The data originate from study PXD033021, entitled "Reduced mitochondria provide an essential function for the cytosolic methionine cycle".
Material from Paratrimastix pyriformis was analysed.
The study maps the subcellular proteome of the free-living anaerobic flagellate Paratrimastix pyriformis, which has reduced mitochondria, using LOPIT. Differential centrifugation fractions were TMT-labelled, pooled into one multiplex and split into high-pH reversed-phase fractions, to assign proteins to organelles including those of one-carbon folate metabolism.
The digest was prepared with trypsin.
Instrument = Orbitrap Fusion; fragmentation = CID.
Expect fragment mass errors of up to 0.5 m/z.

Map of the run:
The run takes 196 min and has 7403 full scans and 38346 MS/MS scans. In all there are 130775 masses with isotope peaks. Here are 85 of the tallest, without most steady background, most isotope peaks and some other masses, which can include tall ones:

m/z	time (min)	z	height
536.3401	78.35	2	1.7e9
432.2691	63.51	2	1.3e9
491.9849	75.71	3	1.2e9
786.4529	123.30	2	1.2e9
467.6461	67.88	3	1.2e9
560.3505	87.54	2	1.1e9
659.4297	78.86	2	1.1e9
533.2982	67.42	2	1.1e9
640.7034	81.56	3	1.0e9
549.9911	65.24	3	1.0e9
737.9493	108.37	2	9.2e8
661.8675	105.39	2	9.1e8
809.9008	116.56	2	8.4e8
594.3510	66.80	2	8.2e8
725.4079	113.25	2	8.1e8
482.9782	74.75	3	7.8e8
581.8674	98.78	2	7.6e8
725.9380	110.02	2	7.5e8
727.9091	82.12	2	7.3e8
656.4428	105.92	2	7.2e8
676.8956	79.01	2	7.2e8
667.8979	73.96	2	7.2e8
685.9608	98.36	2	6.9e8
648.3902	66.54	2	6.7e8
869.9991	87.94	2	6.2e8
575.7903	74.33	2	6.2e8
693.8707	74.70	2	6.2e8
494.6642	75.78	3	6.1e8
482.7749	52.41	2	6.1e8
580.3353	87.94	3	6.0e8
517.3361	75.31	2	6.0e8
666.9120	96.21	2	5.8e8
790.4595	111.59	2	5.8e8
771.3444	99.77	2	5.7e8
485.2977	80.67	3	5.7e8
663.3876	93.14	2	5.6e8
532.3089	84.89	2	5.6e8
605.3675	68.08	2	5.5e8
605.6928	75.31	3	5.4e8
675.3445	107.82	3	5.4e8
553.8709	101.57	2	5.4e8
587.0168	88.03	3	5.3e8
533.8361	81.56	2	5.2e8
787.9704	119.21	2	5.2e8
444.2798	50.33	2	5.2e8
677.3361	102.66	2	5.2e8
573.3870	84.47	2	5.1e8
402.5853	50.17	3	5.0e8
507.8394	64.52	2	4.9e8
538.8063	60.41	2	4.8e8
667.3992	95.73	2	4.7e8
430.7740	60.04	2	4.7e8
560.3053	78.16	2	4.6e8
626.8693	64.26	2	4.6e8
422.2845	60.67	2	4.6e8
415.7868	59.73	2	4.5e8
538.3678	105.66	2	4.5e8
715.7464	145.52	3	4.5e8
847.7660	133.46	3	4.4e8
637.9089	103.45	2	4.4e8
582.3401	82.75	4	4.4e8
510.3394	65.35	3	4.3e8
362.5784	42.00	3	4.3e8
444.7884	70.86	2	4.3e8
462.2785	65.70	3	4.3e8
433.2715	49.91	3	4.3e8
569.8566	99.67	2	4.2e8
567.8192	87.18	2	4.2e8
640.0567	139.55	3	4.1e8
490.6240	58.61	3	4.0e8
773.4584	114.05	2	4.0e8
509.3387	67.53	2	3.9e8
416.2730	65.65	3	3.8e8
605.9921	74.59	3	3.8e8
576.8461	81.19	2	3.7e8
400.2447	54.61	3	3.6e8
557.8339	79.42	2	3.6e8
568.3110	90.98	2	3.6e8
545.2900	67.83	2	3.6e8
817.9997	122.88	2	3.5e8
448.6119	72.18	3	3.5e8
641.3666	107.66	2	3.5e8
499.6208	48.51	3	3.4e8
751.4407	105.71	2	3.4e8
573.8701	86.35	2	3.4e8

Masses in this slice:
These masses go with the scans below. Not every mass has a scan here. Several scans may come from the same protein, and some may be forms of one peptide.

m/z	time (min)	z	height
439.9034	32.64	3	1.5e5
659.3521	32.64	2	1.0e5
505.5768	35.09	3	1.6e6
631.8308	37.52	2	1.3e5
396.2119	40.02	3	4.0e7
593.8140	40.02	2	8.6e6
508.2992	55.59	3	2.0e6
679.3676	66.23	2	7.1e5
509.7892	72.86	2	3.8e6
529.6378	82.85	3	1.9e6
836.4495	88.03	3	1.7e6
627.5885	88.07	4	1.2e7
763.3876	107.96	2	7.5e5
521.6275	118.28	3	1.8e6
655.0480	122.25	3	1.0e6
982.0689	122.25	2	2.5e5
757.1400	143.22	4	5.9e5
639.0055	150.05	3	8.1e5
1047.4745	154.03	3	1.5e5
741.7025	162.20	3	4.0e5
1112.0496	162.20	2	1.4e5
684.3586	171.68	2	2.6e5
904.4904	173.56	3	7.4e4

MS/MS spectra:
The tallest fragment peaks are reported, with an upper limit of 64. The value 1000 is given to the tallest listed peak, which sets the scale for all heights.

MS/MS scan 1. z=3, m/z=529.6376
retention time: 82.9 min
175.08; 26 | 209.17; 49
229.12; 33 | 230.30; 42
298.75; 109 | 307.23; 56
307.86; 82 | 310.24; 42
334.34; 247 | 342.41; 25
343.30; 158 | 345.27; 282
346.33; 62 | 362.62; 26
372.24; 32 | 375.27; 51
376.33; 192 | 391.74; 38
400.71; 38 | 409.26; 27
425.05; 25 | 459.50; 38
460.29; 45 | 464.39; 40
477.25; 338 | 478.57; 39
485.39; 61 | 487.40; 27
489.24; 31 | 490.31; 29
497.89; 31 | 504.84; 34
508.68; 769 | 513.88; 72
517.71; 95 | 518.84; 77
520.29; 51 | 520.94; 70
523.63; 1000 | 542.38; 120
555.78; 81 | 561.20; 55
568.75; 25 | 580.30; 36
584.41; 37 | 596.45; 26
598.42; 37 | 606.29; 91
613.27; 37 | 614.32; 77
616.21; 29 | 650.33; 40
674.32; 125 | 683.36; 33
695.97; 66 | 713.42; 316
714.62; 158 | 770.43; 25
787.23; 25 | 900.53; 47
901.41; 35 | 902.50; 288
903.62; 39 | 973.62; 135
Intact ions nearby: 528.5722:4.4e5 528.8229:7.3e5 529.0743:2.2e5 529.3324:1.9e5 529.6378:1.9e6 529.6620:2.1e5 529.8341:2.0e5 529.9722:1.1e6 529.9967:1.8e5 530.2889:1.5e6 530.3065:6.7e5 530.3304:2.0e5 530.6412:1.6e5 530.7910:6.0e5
Marked peaks: 376.33 [y1 +K(+229.16)], 477.25 [y2 +T], 614.32 [y3 +H], 307.86 [y3++], 400.71 [y5++ +DA], 513.88 [y7++ +IL], 561.20 [b3 +(+229.16)-AME], 674.32 [b4 +I], 902.50 [b6 +LD], 973.62 [b7 +A], 555.78 [b8++ +H], 606.29 [b9++ +T], 460.29 [y2-NH3], 596.45 [y3-H2O], 343.30 [y4++ or y7+++], 523.63 [precursor-H2O+++], 903.62 [b6 13C]
Possible identities:
- (+229.16)-AMEILDAHTK(+229.16): 99%

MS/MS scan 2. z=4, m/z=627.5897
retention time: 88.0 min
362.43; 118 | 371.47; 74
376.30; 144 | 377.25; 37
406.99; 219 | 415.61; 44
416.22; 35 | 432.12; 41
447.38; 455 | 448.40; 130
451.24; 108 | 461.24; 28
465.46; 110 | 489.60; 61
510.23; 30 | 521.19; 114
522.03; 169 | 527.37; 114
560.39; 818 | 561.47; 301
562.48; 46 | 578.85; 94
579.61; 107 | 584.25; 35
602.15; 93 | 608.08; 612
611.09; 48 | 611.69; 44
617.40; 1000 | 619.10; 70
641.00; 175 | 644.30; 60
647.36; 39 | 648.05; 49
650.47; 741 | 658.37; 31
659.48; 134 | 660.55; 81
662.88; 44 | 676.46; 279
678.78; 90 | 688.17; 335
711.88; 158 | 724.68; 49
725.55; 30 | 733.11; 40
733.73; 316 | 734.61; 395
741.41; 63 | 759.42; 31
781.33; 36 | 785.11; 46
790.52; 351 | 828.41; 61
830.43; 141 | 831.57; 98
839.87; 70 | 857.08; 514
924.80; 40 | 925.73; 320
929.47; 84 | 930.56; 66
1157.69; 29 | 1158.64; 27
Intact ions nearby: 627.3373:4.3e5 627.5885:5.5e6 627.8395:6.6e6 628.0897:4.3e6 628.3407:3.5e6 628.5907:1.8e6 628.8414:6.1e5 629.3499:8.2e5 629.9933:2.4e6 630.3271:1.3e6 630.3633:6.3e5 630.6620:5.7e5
Marked peaks: 376.30 [y1 +K(+229.16)], 447.38 [y2 +A], 560.39 [y3 +I], 659.48 [y4 +V], 578.85 [y9++], 647.36 [y10++ +H], 451.24 [y11+++ +G], 925.73 [y16++], 658.37 [b4], 759.42 [b5 +T], 830.43 [b6 +A], 929.47 [b7 +V], 465.46 [b7++], 1157.69 [b9 +ID], 608.08 [b10++ +G], 741.41 [b5-H2O], 617.40 [y16+++ or b16+++], 733.73 [y12++ or b12++], 377.25 [y1 13C], 448.40 [y2 13C], 561.47 [y3 13C], 1158.64 [b9 13C]
Possible identities:
- (+229.16)-ETPTTAVIDGHN(+0.98)GMGHVIAK(+229.16): 98%

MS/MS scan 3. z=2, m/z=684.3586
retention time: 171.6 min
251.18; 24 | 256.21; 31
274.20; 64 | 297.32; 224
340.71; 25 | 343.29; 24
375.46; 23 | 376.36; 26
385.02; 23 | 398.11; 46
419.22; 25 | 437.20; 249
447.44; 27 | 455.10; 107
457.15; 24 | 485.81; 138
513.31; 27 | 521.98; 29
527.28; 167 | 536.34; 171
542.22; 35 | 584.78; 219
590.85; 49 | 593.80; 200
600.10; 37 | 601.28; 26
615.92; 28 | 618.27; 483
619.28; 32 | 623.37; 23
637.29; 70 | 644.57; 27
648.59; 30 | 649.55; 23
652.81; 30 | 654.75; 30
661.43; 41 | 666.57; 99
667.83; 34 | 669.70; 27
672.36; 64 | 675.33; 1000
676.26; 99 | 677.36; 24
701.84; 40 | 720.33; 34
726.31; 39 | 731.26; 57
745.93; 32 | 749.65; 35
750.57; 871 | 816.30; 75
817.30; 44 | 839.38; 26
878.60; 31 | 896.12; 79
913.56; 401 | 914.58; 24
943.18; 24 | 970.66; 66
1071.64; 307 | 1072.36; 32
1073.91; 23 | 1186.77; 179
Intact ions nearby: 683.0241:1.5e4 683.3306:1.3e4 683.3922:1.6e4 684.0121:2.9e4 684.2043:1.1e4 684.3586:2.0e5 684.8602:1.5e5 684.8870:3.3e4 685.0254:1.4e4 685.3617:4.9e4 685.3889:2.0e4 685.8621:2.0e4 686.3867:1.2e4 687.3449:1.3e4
Marked peaks: 297.32 [y2 +DY], 398.11 [y3 +T], 455.10 [y4 +G], 618.27 [y5 +Y], 731.26 [y6 +I], 343.29 [b1 +(+229.16)-I], 637.29 [b3 +FF], 750.57 [b4 +I], 913.56 [b5 +Y], 970.66 [b6 +G], 1071.64 [b7 +T], 1186.77 [b8 +D], 437.20 [y4-H2O], 675.33 [precursor-H2O++], 914.58 [b5 13C]
Possible identities:
- (+229.16)-IFFIYGTDY: 99%

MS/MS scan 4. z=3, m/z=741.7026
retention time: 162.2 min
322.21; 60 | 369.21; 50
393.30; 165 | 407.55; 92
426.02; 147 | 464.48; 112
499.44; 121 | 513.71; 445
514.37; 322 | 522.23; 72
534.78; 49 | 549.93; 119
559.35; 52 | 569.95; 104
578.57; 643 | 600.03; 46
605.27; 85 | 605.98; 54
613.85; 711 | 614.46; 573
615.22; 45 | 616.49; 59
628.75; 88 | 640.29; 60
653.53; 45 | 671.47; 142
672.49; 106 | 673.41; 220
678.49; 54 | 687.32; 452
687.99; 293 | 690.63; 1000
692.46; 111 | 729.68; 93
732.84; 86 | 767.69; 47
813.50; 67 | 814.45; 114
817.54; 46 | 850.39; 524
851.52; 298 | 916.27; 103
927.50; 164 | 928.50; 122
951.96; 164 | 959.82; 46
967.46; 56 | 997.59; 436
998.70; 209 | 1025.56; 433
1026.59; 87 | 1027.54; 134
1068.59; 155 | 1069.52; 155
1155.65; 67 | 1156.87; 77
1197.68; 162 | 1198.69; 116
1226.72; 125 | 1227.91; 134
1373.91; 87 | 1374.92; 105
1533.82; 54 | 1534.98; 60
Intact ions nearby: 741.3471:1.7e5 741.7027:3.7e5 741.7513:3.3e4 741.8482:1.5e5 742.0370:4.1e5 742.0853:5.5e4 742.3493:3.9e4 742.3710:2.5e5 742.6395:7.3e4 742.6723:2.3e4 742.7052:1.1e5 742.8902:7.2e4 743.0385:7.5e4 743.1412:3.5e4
Marked peaks: 322.21 [y2 +FR], 393.30 [y3 +A], 522.23 [y4 +E], 690.63 [y6 +PA], 850.39 [y7 +C(+57.02)], 426.02 [y7++], 997.59 [y8 +F], 499.44 [y8++], 1068.59 [y9 +A], 534.78 [y9++], 1197.68 [y10 +E], 671.47 [b3 +(+229.16)-FFF], 813.50 [b5 +AA], 407.55 [b5++], 927.50 [b6 +N], 464.48 [b6++], 1155.65 [b8 +VE], 578.57 [b8++], 1226.72 [b9 +A], 613.85 [b9++], 1373.91 [b10 +F], 687.32 [b10++], 1533.82 [b11 +C(+57.02)], 767.69 [b11++], 916.27 [b14++ +PAE], 673.41 [y6-NH3], 653.53 [b3-H2O], 678.49 [b10-H2O++], 928.50 [b6 13C], 998.70 [y8 13C], 1198.69 [y10 13C]
Possible identities:
- (+229.16)-FFFAANVEAFC(+57.02)PAEAFR: 99%

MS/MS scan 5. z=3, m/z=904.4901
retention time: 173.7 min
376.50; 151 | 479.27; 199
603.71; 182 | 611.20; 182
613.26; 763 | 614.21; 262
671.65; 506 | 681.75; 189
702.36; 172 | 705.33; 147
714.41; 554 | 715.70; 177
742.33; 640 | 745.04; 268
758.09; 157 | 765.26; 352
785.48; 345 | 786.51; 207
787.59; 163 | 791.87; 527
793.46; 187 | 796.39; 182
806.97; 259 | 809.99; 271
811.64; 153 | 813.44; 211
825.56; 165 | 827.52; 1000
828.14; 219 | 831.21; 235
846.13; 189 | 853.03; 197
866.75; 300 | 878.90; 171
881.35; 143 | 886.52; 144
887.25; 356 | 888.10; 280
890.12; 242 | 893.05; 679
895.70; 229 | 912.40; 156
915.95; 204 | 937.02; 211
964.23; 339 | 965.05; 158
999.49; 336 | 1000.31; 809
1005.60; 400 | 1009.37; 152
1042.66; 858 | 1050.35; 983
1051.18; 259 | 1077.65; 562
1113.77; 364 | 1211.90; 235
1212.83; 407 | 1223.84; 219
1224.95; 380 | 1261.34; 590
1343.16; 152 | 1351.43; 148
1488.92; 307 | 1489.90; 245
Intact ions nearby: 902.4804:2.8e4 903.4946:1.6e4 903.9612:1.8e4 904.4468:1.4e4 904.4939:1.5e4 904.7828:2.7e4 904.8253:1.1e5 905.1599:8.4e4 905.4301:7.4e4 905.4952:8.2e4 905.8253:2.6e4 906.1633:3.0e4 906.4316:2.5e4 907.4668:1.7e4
Marked peaks: 613.26 [y5], 714.41 [y6 +T], 785.48 [y7 +A], 1223.84 [y11], 1005.60 [y18++], 702.36 [b4], 912.40 [b6 +PL], 745.04 [b11++], 793.46 [b12++ +P], 964.23 [b15++ +IDI], 1050.35 [b17++ +AT], 1212.83 [b20++ +PVE], 999.49 [b7 or b16++], 614.21 [y5 13C], 786.51 [y7 13C]
Possible identities:
- (+229.16)-LM(+15.99)PDPLSLNDFPIDIATPVEIR: 90%

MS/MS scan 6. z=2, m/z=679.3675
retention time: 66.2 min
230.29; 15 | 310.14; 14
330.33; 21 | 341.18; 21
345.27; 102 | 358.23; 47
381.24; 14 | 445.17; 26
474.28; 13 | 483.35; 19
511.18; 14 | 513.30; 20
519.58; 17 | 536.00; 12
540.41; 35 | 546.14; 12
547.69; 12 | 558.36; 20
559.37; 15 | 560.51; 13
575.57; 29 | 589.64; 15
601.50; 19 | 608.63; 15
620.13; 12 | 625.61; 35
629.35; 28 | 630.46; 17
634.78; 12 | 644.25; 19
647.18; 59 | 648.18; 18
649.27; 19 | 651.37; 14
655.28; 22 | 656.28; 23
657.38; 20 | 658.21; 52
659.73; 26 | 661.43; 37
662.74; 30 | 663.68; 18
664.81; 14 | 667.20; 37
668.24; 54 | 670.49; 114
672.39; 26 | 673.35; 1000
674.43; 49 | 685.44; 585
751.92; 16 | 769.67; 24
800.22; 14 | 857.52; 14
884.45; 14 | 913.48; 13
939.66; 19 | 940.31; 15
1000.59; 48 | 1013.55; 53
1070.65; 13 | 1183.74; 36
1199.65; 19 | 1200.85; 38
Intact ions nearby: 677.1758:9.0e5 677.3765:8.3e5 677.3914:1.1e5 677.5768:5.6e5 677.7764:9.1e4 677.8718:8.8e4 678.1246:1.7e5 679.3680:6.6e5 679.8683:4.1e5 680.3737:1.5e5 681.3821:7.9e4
Marked peaks: 345.27 [y3 +GLR], 685.44 [y6 +PNE], 1000.59 [y9 +SLD], 358.23 [b1 +(+229.16)-Q], 445.17 [b2 +S], 558.36 [b3 +L], 673.35 [b4 +D], 1013.55 [b7 +PNE], 1183.74 [b9 +GL], 540.41 [b3-H2O], 655.28 [b4-H2O], 656.28 [b4-NH3], 330.33 [a1], 670.49 [precursor-H2O++], 674.43 [b4 13C]
Possible identities:
- (+229.16)-QSLDPNEGLR: 99%

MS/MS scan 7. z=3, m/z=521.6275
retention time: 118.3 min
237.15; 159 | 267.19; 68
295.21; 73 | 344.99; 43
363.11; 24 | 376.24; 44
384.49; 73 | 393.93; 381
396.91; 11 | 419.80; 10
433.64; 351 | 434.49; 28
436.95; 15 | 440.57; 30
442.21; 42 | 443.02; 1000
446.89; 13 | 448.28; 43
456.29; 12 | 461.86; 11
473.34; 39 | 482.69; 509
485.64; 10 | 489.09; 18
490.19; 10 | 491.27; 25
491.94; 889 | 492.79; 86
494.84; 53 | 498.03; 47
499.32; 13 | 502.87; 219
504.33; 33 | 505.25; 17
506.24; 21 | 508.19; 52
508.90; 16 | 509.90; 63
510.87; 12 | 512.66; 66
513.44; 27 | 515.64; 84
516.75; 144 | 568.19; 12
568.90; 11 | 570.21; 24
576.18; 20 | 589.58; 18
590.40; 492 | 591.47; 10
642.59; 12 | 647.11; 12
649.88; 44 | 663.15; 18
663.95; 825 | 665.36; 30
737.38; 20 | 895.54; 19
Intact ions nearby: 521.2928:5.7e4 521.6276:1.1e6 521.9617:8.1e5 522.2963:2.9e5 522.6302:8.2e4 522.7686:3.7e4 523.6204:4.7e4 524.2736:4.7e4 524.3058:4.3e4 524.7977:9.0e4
Marked peaks: 237.15 [y2 +FA], 448.28 [b6++], 516.75 [b7++ +H], 590.40 [b8++ +F], 393.93 [b8+++], 663.95 [b9++ +F], 443.02 [b9+++], 737.38 [b10++ +F], 491.94 [b10+++], 515.64 [precursor-H2O+++]
Possible identities:
- (+229.16)-RPIELGHFFFA: 99%

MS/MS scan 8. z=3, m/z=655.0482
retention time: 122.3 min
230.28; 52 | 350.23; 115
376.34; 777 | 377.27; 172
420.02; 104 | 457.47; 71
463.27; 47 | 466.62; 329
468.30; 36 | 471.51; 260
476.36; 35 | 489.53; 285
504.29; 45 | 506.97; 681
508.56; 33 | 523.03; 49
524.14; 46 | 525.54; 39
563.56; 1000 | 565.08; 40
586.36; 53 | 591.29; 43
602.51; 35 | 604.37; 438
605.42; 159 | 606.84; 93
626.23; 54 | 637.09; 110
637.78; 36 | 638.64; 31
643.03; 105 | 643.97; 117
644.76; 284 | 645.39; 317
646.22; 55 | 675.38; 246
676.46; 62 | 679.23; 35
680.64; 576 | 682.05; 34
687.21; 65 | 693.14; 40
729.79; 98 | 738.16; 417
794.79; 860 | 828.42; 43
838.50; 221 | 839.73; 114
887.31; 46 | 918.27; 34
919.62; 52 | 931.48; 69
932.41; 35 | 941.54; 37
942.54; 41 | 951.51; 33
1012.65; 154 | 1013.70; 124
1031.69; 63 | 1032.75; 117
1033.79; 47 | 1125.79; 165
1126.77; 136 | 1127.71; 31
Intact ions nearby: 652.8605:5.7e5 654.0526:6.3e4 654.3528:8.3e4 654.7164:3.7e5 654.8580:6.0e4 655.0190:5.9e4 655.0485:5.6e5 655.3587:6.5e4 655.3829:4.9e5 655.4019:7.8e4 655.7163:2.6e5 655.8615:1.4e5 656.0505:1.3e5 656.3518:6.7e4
Marked peaks: 376.34 [y1 +K(+229.16)], 489.53 [y2 +I], 604.37 [y3 +D], 675.38 [y4 +A], 838.50 [y5 +Y], 420.02 [y5++], 951.51 [y6 +I], 476.36 [y6++], 828.42 [b6], 941.54 [b7 +I], 1012.65 [b8 +A], 506.97 [b8++], 1125.79 [b9 +I], 563.56 [b9++], 644.76 [b10++ +Y], 680.64 [b11++ +A], 738.16 [b12++ +D], 794.79 [b13++ +I], 586.36 [y3-H2O], 377.27 [y1 13C], 605.42 [y3 13C], 676.46 [y4 13C], 1013.70 [b8 13C], 1126.77 [b9 13C]
Possible identities:
- (+229.16)-QIGADNIAIYADIK(+229.16): 99%

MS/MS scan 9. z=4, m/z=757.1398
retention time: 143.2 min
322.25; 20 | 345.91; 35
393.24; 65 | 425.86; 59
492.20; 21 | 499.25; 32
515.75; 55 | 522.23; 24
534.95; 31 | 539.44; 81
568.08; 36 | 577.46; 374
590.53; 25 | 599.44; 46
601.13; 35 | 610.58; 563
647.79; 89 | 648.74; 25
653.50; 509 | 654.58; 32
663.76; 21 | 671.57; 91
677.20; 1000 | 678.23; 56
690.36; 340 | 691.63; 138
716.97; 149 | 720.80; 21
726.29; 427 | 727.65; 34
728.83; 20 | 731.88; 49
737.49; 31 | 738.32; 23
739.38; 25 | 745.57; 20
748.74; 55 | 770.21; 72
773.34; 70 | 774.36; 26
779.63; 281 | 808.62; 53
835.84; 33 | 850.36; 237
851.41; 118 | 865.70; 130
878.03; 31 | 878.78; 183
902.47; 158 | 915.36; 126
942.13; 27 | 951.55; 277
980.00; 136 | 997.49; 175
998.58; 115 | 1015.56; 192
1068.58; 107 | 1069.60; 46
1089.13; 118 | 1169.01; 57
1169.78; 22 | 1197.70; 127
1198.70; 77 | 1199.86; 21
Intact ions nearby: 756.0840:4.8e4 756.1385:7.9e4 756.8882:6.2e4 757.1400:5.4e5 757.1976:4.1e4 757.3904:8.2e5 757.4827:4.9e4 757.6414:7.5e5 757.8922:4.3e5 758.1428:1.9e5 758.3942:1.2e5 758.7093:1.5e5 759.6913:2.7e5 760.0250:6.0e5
Compared with scan 4, this peptide measures about 802.44 Da heavier. The peaks in common include that scan's y4, y6, y7, y7++, y8, y9, y9++ and y10. Moved by the same mass, divided by the ion's charge: scan 4's b5++ to 808.62 (b12++ here), b6++ to 865.70 (b13++ here), b8++ to 980.00 (b15++ here).
Marked peaks: 322.25 [y2 +FR], 393.24 [y3 +A], 522.23 [y4 +E], 690.36 [y6 +PA], 850.36 [y7 +C(+57.02)], 425.86 [y7++], 997.49 [y8 +F], 1068.58 [y9 +A], 534.95 [y9++], 1197.70 [y10 +E], 599.44 [y10++], 737.49 [b10++], 808.62 [b12++ +AA], 539.44 [b12+++], 865.70 [b13++ +N], 577.46 [b13+++], 610.58 [b14+++ +V], 980.00 [b15++ +E], 653.50 [b15+++], 677.20 [b16+++ +A], 726.29 [b17+++ +F], 779.63 [b18+++ +C(+57.02)], 878.78 [b21+++ +PAE], 902.47 [b22+++ +A], 951.55 [b23+++ +F], 851.41 [y7 13C], 998.58 [y8 13C], 1069.60 [y9 13C], 1198.70 [y10 13C]
Possible identities:
- (+229.16)-RPIELGHFFFAANVEAFC(+57.02)PAEAFR: 99%

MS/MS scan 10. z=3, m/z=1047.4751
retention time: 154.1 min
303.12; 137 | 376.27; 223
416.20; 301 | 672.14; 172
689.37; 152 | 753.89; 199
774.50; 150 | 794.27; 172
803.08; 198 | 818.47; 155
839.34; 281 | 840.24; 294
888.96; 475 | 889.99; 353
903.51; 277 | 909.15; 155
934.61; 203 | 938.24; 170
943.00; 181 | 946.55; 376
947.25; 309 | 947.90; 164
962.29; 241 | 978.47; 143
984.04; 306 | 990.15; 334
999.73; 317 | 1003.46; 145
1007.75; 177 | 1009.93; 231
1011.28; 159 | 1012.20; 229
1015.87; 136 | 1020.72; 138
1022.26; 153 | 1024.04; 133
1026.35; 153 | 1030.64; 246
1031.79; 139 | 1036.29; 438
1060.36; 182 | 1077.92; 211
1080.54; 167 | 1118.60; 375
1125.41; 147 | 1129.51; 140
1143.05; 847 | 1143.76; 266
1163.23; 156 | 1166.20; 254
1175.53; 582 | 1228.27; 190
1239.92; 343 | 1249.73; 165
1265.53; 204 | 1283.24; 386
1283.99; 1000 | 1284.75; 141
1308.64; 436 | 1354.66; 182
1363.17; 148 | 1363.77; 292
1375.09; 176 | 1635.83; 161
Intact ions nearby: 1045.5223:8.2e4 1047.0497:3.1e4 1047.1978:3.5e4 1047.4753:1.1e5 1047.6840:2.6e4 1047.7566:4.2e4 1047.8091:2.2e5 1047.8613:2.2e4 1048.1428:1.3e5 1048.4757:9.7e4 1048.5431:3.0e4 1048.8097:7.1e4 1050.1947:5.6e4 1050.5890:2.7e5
Marked peaks: 376.27 [y1 +K(+229.16)], 689.37 [y4 +AEI], 803.08 [y12++], 888.96 [y14++ +GD], 946.55 [y15++ +D], 1060.36 [y17++ +DL], 1175.53 [y19++ +ND], 1239.92 [y20++ +E], 1283.24 [y21++ +S], 1363.17 [y22++ +C(+57.02)], 990.15 [y24+++ +EI], 303.12 [b2 +(+42.01)-ME], 416.20 [b3 +I], 818.47 [b14++], 1166.20 [y19-H2O++], 1003.46 [y16++ or b8-H2O]
Possible identities:
- (+42.01)-MEIC(+57.02)SENDDLDGDVSNFVMTHAEIK(+229.16): 99%

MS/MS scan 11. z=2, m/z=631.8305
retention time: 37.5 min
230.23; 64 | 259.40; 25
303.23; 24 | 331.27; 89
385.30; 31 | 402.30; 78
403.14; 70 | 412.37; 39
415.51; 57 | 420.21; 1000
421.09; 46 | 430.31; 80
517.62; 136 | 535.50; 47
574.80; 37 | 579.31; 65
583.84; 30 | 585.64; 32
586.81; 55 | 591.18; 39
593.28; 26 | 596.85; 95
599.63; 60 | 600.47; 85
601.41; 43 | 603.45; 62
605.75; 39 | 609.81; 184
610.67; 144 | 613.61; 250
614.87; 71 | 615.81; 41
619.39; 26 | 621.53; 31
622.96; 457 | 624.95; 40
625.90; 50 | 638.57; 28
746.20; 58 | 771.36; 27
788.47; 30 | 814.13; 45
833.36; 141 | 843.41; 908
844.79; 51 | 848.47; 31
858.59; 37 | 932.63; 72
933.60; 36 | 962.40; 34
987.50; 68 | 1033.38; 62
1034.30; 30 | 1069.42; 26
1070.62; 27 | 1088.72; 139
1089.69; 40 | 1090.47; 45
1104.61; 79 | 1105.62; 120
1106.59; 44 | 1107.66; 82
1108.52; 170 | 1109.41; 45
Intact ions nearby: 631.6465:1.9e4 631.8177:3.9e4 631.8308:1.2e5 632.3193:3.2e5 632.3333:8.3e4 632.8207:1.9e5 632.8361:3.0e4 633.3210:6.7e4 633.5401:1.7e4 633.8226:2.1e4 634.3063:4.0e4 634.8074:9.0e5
Marked peaks: 420.21 [y4], 833.36 [y8], 331.27 [b1 +(+229.16)-T], 430.31 [b2 +V], 843.41 [b6], 987.50 [b8 +GS], 1088.72 [b9 +T], 412.37 [b2-H2O], 1070.62 [b9-H2O], 303.23 [a1], 603.45 [a4], 622.96 [precursor-H2O++], 421.09 [y4 13C], 1089.69 [b9 13C]
Possible identities:
- (+229.16)-TVSNPDGSTR: 99%

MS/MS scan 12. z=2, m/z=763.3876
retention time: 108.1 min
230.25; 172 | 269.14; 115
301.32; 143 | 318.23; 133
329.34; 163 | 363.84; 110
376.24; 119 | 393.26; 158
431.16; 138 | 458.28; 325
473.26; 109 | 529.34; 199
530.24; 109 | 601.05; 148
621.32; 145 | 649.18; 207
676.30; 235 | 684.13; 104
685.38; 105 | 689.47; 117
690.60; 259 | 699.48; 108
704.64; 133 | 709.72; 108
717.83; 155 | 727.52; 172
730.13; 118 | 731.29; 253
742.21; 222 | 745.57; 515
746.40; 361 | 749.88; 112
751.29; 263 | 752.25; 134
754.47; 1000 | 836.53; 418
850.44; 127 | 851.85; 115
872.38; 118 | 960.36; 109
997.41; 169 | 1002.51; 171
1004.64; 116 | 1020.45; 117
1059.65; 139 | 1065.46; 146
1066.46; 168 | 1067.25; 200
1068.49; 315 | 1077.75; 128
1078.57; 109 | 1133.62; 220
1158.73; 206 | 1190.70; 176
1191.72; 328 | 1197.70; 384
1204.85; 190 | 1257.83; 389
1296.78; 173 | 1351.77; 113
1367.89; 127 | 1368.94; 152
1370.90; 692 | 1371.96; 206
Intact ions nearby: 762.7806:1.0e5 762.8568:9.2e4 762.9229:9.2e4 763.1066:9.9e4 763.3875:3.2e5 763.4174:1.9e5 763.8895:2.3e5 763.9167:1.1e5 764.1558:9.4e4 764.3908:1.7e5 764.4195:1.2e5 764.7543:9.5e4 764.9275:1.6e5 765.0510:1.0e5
Compared with scan 4, this peptide measures about 697.33 Da lighter. Shared peaks include scan 4's y3, y6, y7, y8, y9 and y10. Moved by the same mass: scan 4's b8 to 458.28 (b2 here), b9 to 529.34 (b3 here), b10 to 676.30 (b4 here), b11 to 836.53 (b5 here).
Marked peaks: 393.26 [y3 +AFR], 690.60 [y6 +PAE], 850.44 [y7 +C(+57.02)], 997.41 [y8 +F], 1068.49 [y9 +A], 1197.70 [y10 +E], 329.34 [b1 +(+229.16)-V], 458.28 [b2 +E], 529.34 [b3 +A], 676.30 [b4 +F], 836.53 [b5 +C(+57.02)], 1004.64 [b7 +PA], 1133.62 [b8 +E], 1204.85 [b9 +A], 1351.77 [b10 +F], 376.24 [y3-NH3], 301.32 [a1], 754.47 [precursor-H2O++]
Possible identities:
- (+229.16)-VEAFC(+57.02)PAEAFR: 99%

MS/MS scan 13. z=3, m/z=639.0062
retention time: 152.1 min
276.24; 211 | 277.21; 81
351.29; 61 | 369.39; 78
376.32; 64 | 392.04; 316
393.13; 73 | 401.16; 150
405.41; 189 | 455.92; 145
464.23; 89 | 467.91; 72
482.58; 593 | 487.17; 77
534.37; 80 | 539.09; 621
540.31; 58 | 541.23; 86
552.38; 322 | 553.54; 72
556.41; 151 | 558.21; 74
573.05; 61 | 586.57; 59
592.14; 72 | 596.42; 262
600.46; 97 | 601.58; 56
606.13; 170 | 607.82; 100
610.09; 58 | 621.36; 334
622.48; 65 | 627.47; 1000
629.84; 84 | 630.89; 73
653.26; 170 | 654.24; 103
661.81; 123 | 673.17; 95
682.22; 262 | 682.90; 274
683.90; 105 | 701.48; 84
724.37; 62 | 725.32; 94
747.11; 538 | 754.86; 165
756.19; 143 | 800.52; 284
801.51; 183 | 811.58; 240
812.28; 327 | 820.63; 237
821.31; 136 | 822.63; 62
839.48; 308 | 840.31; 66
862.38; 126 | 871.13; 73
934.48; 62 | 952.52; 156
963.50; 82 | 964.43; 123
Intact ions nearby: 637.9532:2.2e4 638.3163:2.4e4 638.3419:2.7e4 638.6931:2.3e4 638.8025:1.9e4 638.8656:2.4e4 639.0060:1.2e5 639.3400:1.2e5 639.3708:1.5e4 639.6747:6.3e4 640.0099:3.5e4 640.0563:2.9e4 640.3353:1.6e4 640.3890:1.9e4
Marked peaks: 276.24 [y2 +TR], 405.41 [y3 +E], 552.38 [y4 +F], 653.26 [y5 +T], 724.37 [y6 +A], 839.48 [y7 +D], 952.52 [y8 +L], 607.82 [y10++ +VY], 600.46 [b4], 701.48 [b5 +T], 800.52 [b6 +V], 963.50 [b7 +Y], 482.58 [b7++], 539.09 [b8++ +L], 596.42 [b9++ +D], 756.19 [b12++ +ATF], 820.63 [b13++ +E], 871.13 [b14++ +T], 534.37 [y4-H2O], 467.91 [y8-H2O++], 747.11 [b12-H2O++], 811.58 [b13-H2O++], 553.54 [y4 13C], 801.51 [b6 13C], 840.31 [y7 13C]
Possible identities:
- (+229.16)-ADAITVYLDATFETR: 99%

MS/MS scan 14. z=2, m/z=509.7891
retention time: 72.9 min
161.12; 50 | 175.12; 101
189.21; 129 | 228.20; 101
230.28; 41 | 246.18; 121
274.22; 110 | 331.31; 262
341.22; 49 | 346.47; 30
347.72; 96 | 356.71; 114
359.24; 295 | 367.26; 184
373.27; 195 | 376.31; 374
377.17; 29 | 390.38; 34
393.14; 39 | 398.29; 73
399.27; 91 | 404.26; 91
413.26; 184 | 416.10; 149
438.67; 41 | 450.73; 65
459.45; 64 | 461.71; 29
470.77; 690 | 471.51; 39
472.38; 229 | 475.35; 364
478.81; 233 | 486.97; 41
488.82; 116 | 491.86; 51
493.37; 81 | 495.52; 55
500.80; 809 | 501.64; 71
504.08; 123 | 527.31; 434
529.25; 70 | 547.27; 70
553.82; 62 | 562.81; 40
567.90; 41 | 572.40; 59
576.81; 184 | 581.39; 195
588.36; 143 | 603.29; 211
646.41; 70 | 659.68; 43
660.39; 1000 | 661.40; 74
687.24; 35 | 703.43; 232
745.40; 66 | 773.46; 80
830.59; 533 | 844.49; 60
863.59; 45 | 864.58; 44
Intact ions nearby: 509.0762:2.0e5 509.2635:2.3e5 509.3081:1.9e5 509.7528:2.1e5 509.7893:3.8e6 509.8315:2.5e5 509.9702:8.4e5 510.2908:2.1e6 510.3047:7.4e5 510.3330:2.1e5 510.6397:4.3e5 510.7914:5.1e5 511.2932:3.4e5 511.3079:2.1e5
Marked peaks: 175.12 [y1 +R], 274.22 [y2 +V], 373.27 [y3 +V], 472.38 [y4 +V], 603.29 [y5 +M], 660.39 [y6 +G], 773.46 [y7 +L], 830.59 [y8 +G], 459.45 [y9++ +S], 189.21 [b2 +TS], 246.18 [b3 +G], 359.24 [b4 +L], 547.27 [b6 +GM], 646.41 [b7 +V], 745.40 [b8 +V], 844.49 [b9 +V], 228.20 [b3-H2O], 341.22 [b4-H2O], 398.29 [b5-H2O], 529.25 [b6-H2O], 161.12 [a2], 500.80 [precursor-H2O++], 661.40 [y6 13C]
Possible identities:
- TSGLGMVVVR: 99%

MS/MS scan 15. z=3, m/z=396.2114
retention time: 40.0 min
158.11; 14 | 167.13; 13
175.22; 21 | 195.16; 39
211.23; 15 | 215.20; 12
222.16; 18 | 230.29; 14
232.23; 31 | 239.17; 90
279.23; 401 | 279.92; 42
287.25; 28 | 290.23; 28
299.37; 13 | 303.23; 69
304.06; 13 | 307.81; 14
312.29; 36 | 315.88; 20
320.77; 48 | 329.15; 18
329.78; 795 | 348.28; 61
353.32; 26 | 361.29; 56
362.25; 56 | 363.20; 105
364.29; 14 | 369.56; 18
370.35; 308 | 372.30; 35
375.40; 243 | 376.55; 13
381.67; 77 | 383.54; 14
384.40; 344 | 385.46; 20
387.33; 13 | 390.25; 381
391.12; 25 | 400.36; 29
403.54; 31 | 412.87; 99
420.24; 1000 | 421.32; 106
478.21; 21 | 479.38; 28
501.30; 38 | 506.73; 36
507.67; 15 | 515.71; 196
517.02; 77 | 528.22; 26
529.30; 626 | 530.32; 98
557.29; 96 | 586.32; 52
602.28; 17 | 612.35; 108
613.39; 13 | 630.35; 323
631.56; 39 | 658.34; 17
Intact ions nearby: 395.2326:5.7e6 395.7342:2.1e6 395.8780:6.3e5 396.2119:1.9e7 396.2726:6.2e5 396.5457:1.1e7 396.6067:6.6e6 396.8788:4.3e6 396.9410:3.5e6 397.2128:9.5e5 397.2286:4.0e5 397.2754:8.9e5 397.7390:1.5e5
Marked peaks: 175.22 [y1 +R], 232.23 [y2 +G], 363.20 [y3 +M], 420.24 [y4 +G], 557.29 [y5 +H], 279.23 [y5++], 329.78 [y6++ +T], 287.25 [b1 +(+229.16)-G], 400.36 [b2 +I], 529.30 [b3 +E], 630.35 [b4 +T], 384.40 [b5++ +H], 412.87 [b6++ +G], 506.73 [b8++ +MG], 612.35 [b4-H2O], 375.40 [b5-H2O++], 372.30 [a2], 501.30 [a3], 390.25 [precursor-H2O+++], 364.29 [y3 13C], 421.32 [y4 13C], 530.32 [b3 13C], 613.39 [b4-H2O 13C]
Possible identities:
- (+229.16)-GIETHGMGR: 99%

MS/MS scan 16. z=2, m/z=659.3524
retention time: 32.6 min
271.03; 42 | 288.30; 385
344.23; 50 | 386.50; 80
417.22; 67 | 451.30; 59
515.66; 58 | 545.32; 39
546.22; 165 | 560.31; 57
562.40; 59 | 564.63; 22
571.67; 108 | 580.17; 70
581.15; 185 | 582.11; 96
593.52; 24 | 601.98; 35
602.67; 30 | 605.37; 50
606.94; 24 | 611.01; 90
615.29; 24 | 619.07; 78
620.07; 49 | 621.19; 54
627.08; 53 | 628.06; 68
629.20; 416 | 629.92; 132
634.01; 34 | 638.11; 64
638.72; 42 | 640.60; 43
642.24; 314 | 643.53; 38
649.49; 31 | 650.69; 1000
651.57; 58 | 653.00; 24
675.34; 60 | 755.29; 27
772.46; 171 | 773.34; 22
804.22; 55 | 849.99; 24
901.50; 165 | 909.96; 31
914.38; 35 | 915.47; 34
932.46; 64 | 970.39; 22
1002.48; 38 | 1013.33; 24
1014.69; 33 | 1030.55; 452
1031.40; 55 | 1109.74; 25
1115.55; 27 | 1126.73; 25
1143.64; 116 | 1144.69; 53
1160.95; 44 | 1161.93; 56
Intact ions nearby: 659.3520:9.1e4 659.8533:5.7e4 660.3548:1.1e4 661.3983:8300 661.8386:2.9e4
Marked peaks: 288.30 [y2 +LR], 417.22 [y3 +E], 546.22 [y4 +E], 675.34 [y5 +E], 932.46 [y7 +QE], 643.53 [b3 +(+229.16)-RQE], 772.46 [b4 +E], 901.50 [b5 +E], 1030.55 [b6 +E], 1143.64 [b7 +L], 914.38 [y7-H2O], 650.69 [precursor-H2O++], 773.34 [b4 13C], 1031.40 [b6 13C], 1144.69 [b7 13C]
Possible identities:
- (+229.16)-RQEEEELR: 99%

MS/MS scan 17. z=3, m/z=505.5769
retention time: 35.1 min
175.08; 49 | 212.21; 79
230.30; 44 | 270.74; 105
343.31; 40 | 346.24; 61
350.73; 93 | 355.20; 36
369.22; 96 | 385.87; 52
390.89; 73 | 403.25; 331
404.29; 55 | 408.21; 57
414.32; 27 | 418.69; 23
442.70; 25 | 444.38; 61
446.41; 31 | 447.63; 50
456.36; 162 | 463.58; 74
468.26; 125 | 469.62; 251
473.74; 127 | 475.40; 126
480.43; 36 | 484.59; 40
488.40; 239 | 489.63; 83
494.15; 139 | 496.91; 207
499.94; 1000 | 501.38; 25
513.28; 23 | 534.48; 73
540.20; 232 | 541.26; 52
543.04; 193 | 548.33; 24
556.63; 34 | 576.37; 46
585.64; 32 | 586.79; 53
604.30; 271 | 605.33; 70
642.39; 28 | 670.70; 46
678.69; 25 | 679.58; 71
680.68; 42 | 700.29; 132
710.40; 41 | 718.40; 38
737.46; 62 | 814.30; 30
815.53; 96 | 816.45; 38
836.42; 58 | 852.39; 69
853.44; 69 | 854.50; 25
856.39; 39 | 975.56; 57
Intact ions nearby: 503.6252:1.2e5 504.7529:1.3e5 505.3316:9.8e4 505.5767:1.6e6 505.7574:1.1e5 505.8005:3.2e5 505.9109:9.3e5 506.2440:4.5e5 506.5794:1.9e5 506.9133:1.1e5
Marked peaks: 175.08 [y1 +R], 346.24 [y3 +NG], 403.25 [y4 +G], 540.20 [y5 +H], 270.74 [y5++], 700.29 [y6 +C(+57.02)], 350.73 [y6++], 814.30 [y7 +N], 456.36 [y8++ +P], 586.79 [y10++ +TC(+57.02)], 343.31 [b1 +(+229.16)-I], 444.38 [b2 +T], 604.30 [b3 +C(+57.02)], 815.53 [b5 +PN], 975.56 [b6 +C(+57.02)], 488.40 [b6++], 642.39 [b9++ +HGN], 499.94 [precursor-H2O+++], 404.29 [y4 13C], 541.26 [y5 13C], 605.33 [b3 13C], 816.45 [b5 13C]
Possible identities:
- (+229.16)-ITC(+57.02)PNC(+57.02)HGNGR: 99%

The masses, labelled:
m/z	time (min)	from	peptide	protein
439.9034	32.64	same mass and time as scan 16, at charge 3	(+229.16)-RQEEEELR	Ubiquitin-like domain-containing protein (A0ABQ8US81)
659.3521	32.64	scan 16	(+229.16)-RQEEEELR	Ubiquitin-like domain-containing protein (A0ABQ8US81)
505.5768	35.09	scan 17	(+229.16)-ITC(+57.02)PNC(+57.02)HGNGR	Histidine kinase (A0ABQ8UZ95)
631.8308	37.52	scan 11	(+229.16)-TVSNPDGSTR	Histidine kinase (A0ABQ8UZ95)
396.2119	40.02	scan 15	(+229.16)-GIETHGMGR	Lactate dehydrogenase (A0ABQ8UGB2)
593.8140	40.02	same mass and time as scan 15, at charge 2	(+229.16)-GIETHGMGR	Lactate dehydrogenase (A0ABQ8UGB2)
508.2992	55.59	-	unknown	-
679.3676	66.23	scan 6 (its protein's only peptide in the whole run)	(+229.16)-QSLDPNEGLR	UBA domain-containing protein (A0ABQ8USX9) (rests on one peptide)
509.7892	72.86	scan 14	TSGLGMVVVR	Lactate dehydrogenase (A0ABQ8UGB2)
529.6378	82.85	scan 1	(+229.16)-AMEILDAHTK(+229.16)	Histidine kinase (A0ABQ8UZ95)
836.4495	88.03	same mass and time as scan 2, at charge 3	(+229.16)-ETPTTAVIDGHN(+0.98)GMGHVIAK(+229.16)	Lactate dehydrogenase (A0ABQ8UGB2)
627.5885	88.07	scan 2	(+229.16)-ETPTTAVIDGHN(+0.98)GMGHVIAK(+229.16)	Lactate dehydrogenase (A0ABQ8UGB2)
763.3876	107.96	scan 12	(+229.16)-VEAFC(+57.02)PAEAFR	Lactate dehydrogenase (A0ABQ8UGB2)
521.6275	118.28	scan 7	(+229.16)-RPIELGHFFFA	Lactate dehydrogenase (A0ABQ8UGB2)
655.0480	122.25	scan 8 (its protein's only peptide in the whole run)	(+229.16)-QIGADNIAIYADIK(+229.16)	BtpA family membrane complex biogenesis protein (A0ABQ8UFZ8) (rests on one peptide)
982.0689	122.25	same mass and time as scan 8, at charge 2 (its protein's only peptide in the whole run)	(+229.16)-QIGADNIAIYADIK(+229.16)	BtpA family membrane complex biogenesis protein (A0ABQ8UFZ8) (rests on one peptide)
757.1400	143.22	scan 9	(+229.16)-RPIELGHFFFAANVEAFC(+57.02)PAEAFR	Lactate dehydrogenase (A0ABQ8UGB2)
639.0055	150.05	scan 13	(+229.16)-ADAITVYLDATFETR	Histidine kinase (A0ABQ8UZ95)
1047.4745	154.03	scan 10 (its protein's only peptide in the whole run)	(+42.01)-MEIC(+57.02)SENDDLDGDVSNFVMTHAEIK(+229.16)	Uncharacterized protein (A0ABQ8UHK7) (rests on one peptide)
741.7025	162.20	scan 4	(+229.16)-FFFAANVEAFC(+57.02)PAEAFR	Lactate dehydrogenase (A0ABQ8UGB2)
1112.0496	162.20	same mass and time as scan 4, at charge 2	(+229.16)-FFFAANVEAFC(+57.02)PAEAFR	Lactate dehydrogenase (A0ABQ8UGB2)
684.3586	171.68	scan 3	(+229.16)-IFFIYGTDY	Histidine kinase (A0ABQ8UZ95)
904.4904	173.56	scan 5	(+229.16)-LM(+15.99)PDPLSLNDFPIDIATPVEIR	Ubiquitin-like domain-containing protein (A0ABQ8US81)

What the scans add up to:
- Scans 1, 3, 11, 13 and 17: 5 peptides of Histidine kinase (PAPYR_703, A0ABQ8UZ95). These scans cover residues 173-182, 203-217, 277-287, 304-313 and 463-471 of its 2527 residues.
- Scans 2, 4, 7, 9, 12, 14 and 15: 7 peptides of Lactate dehydrogenase (PAPYR_7734, A0ABQ8UGB2). These scans cover residues 131-139, 164-183, 195-204 and 365-388 of its 1689 residues.
- Scans 5 and 16: 2 peptides of Ubiquitin-like domain-containing protein (PAPYR_2229, A0ABQ8US81). These scans cover residues 63-70 and 122-143 of its 147 residues.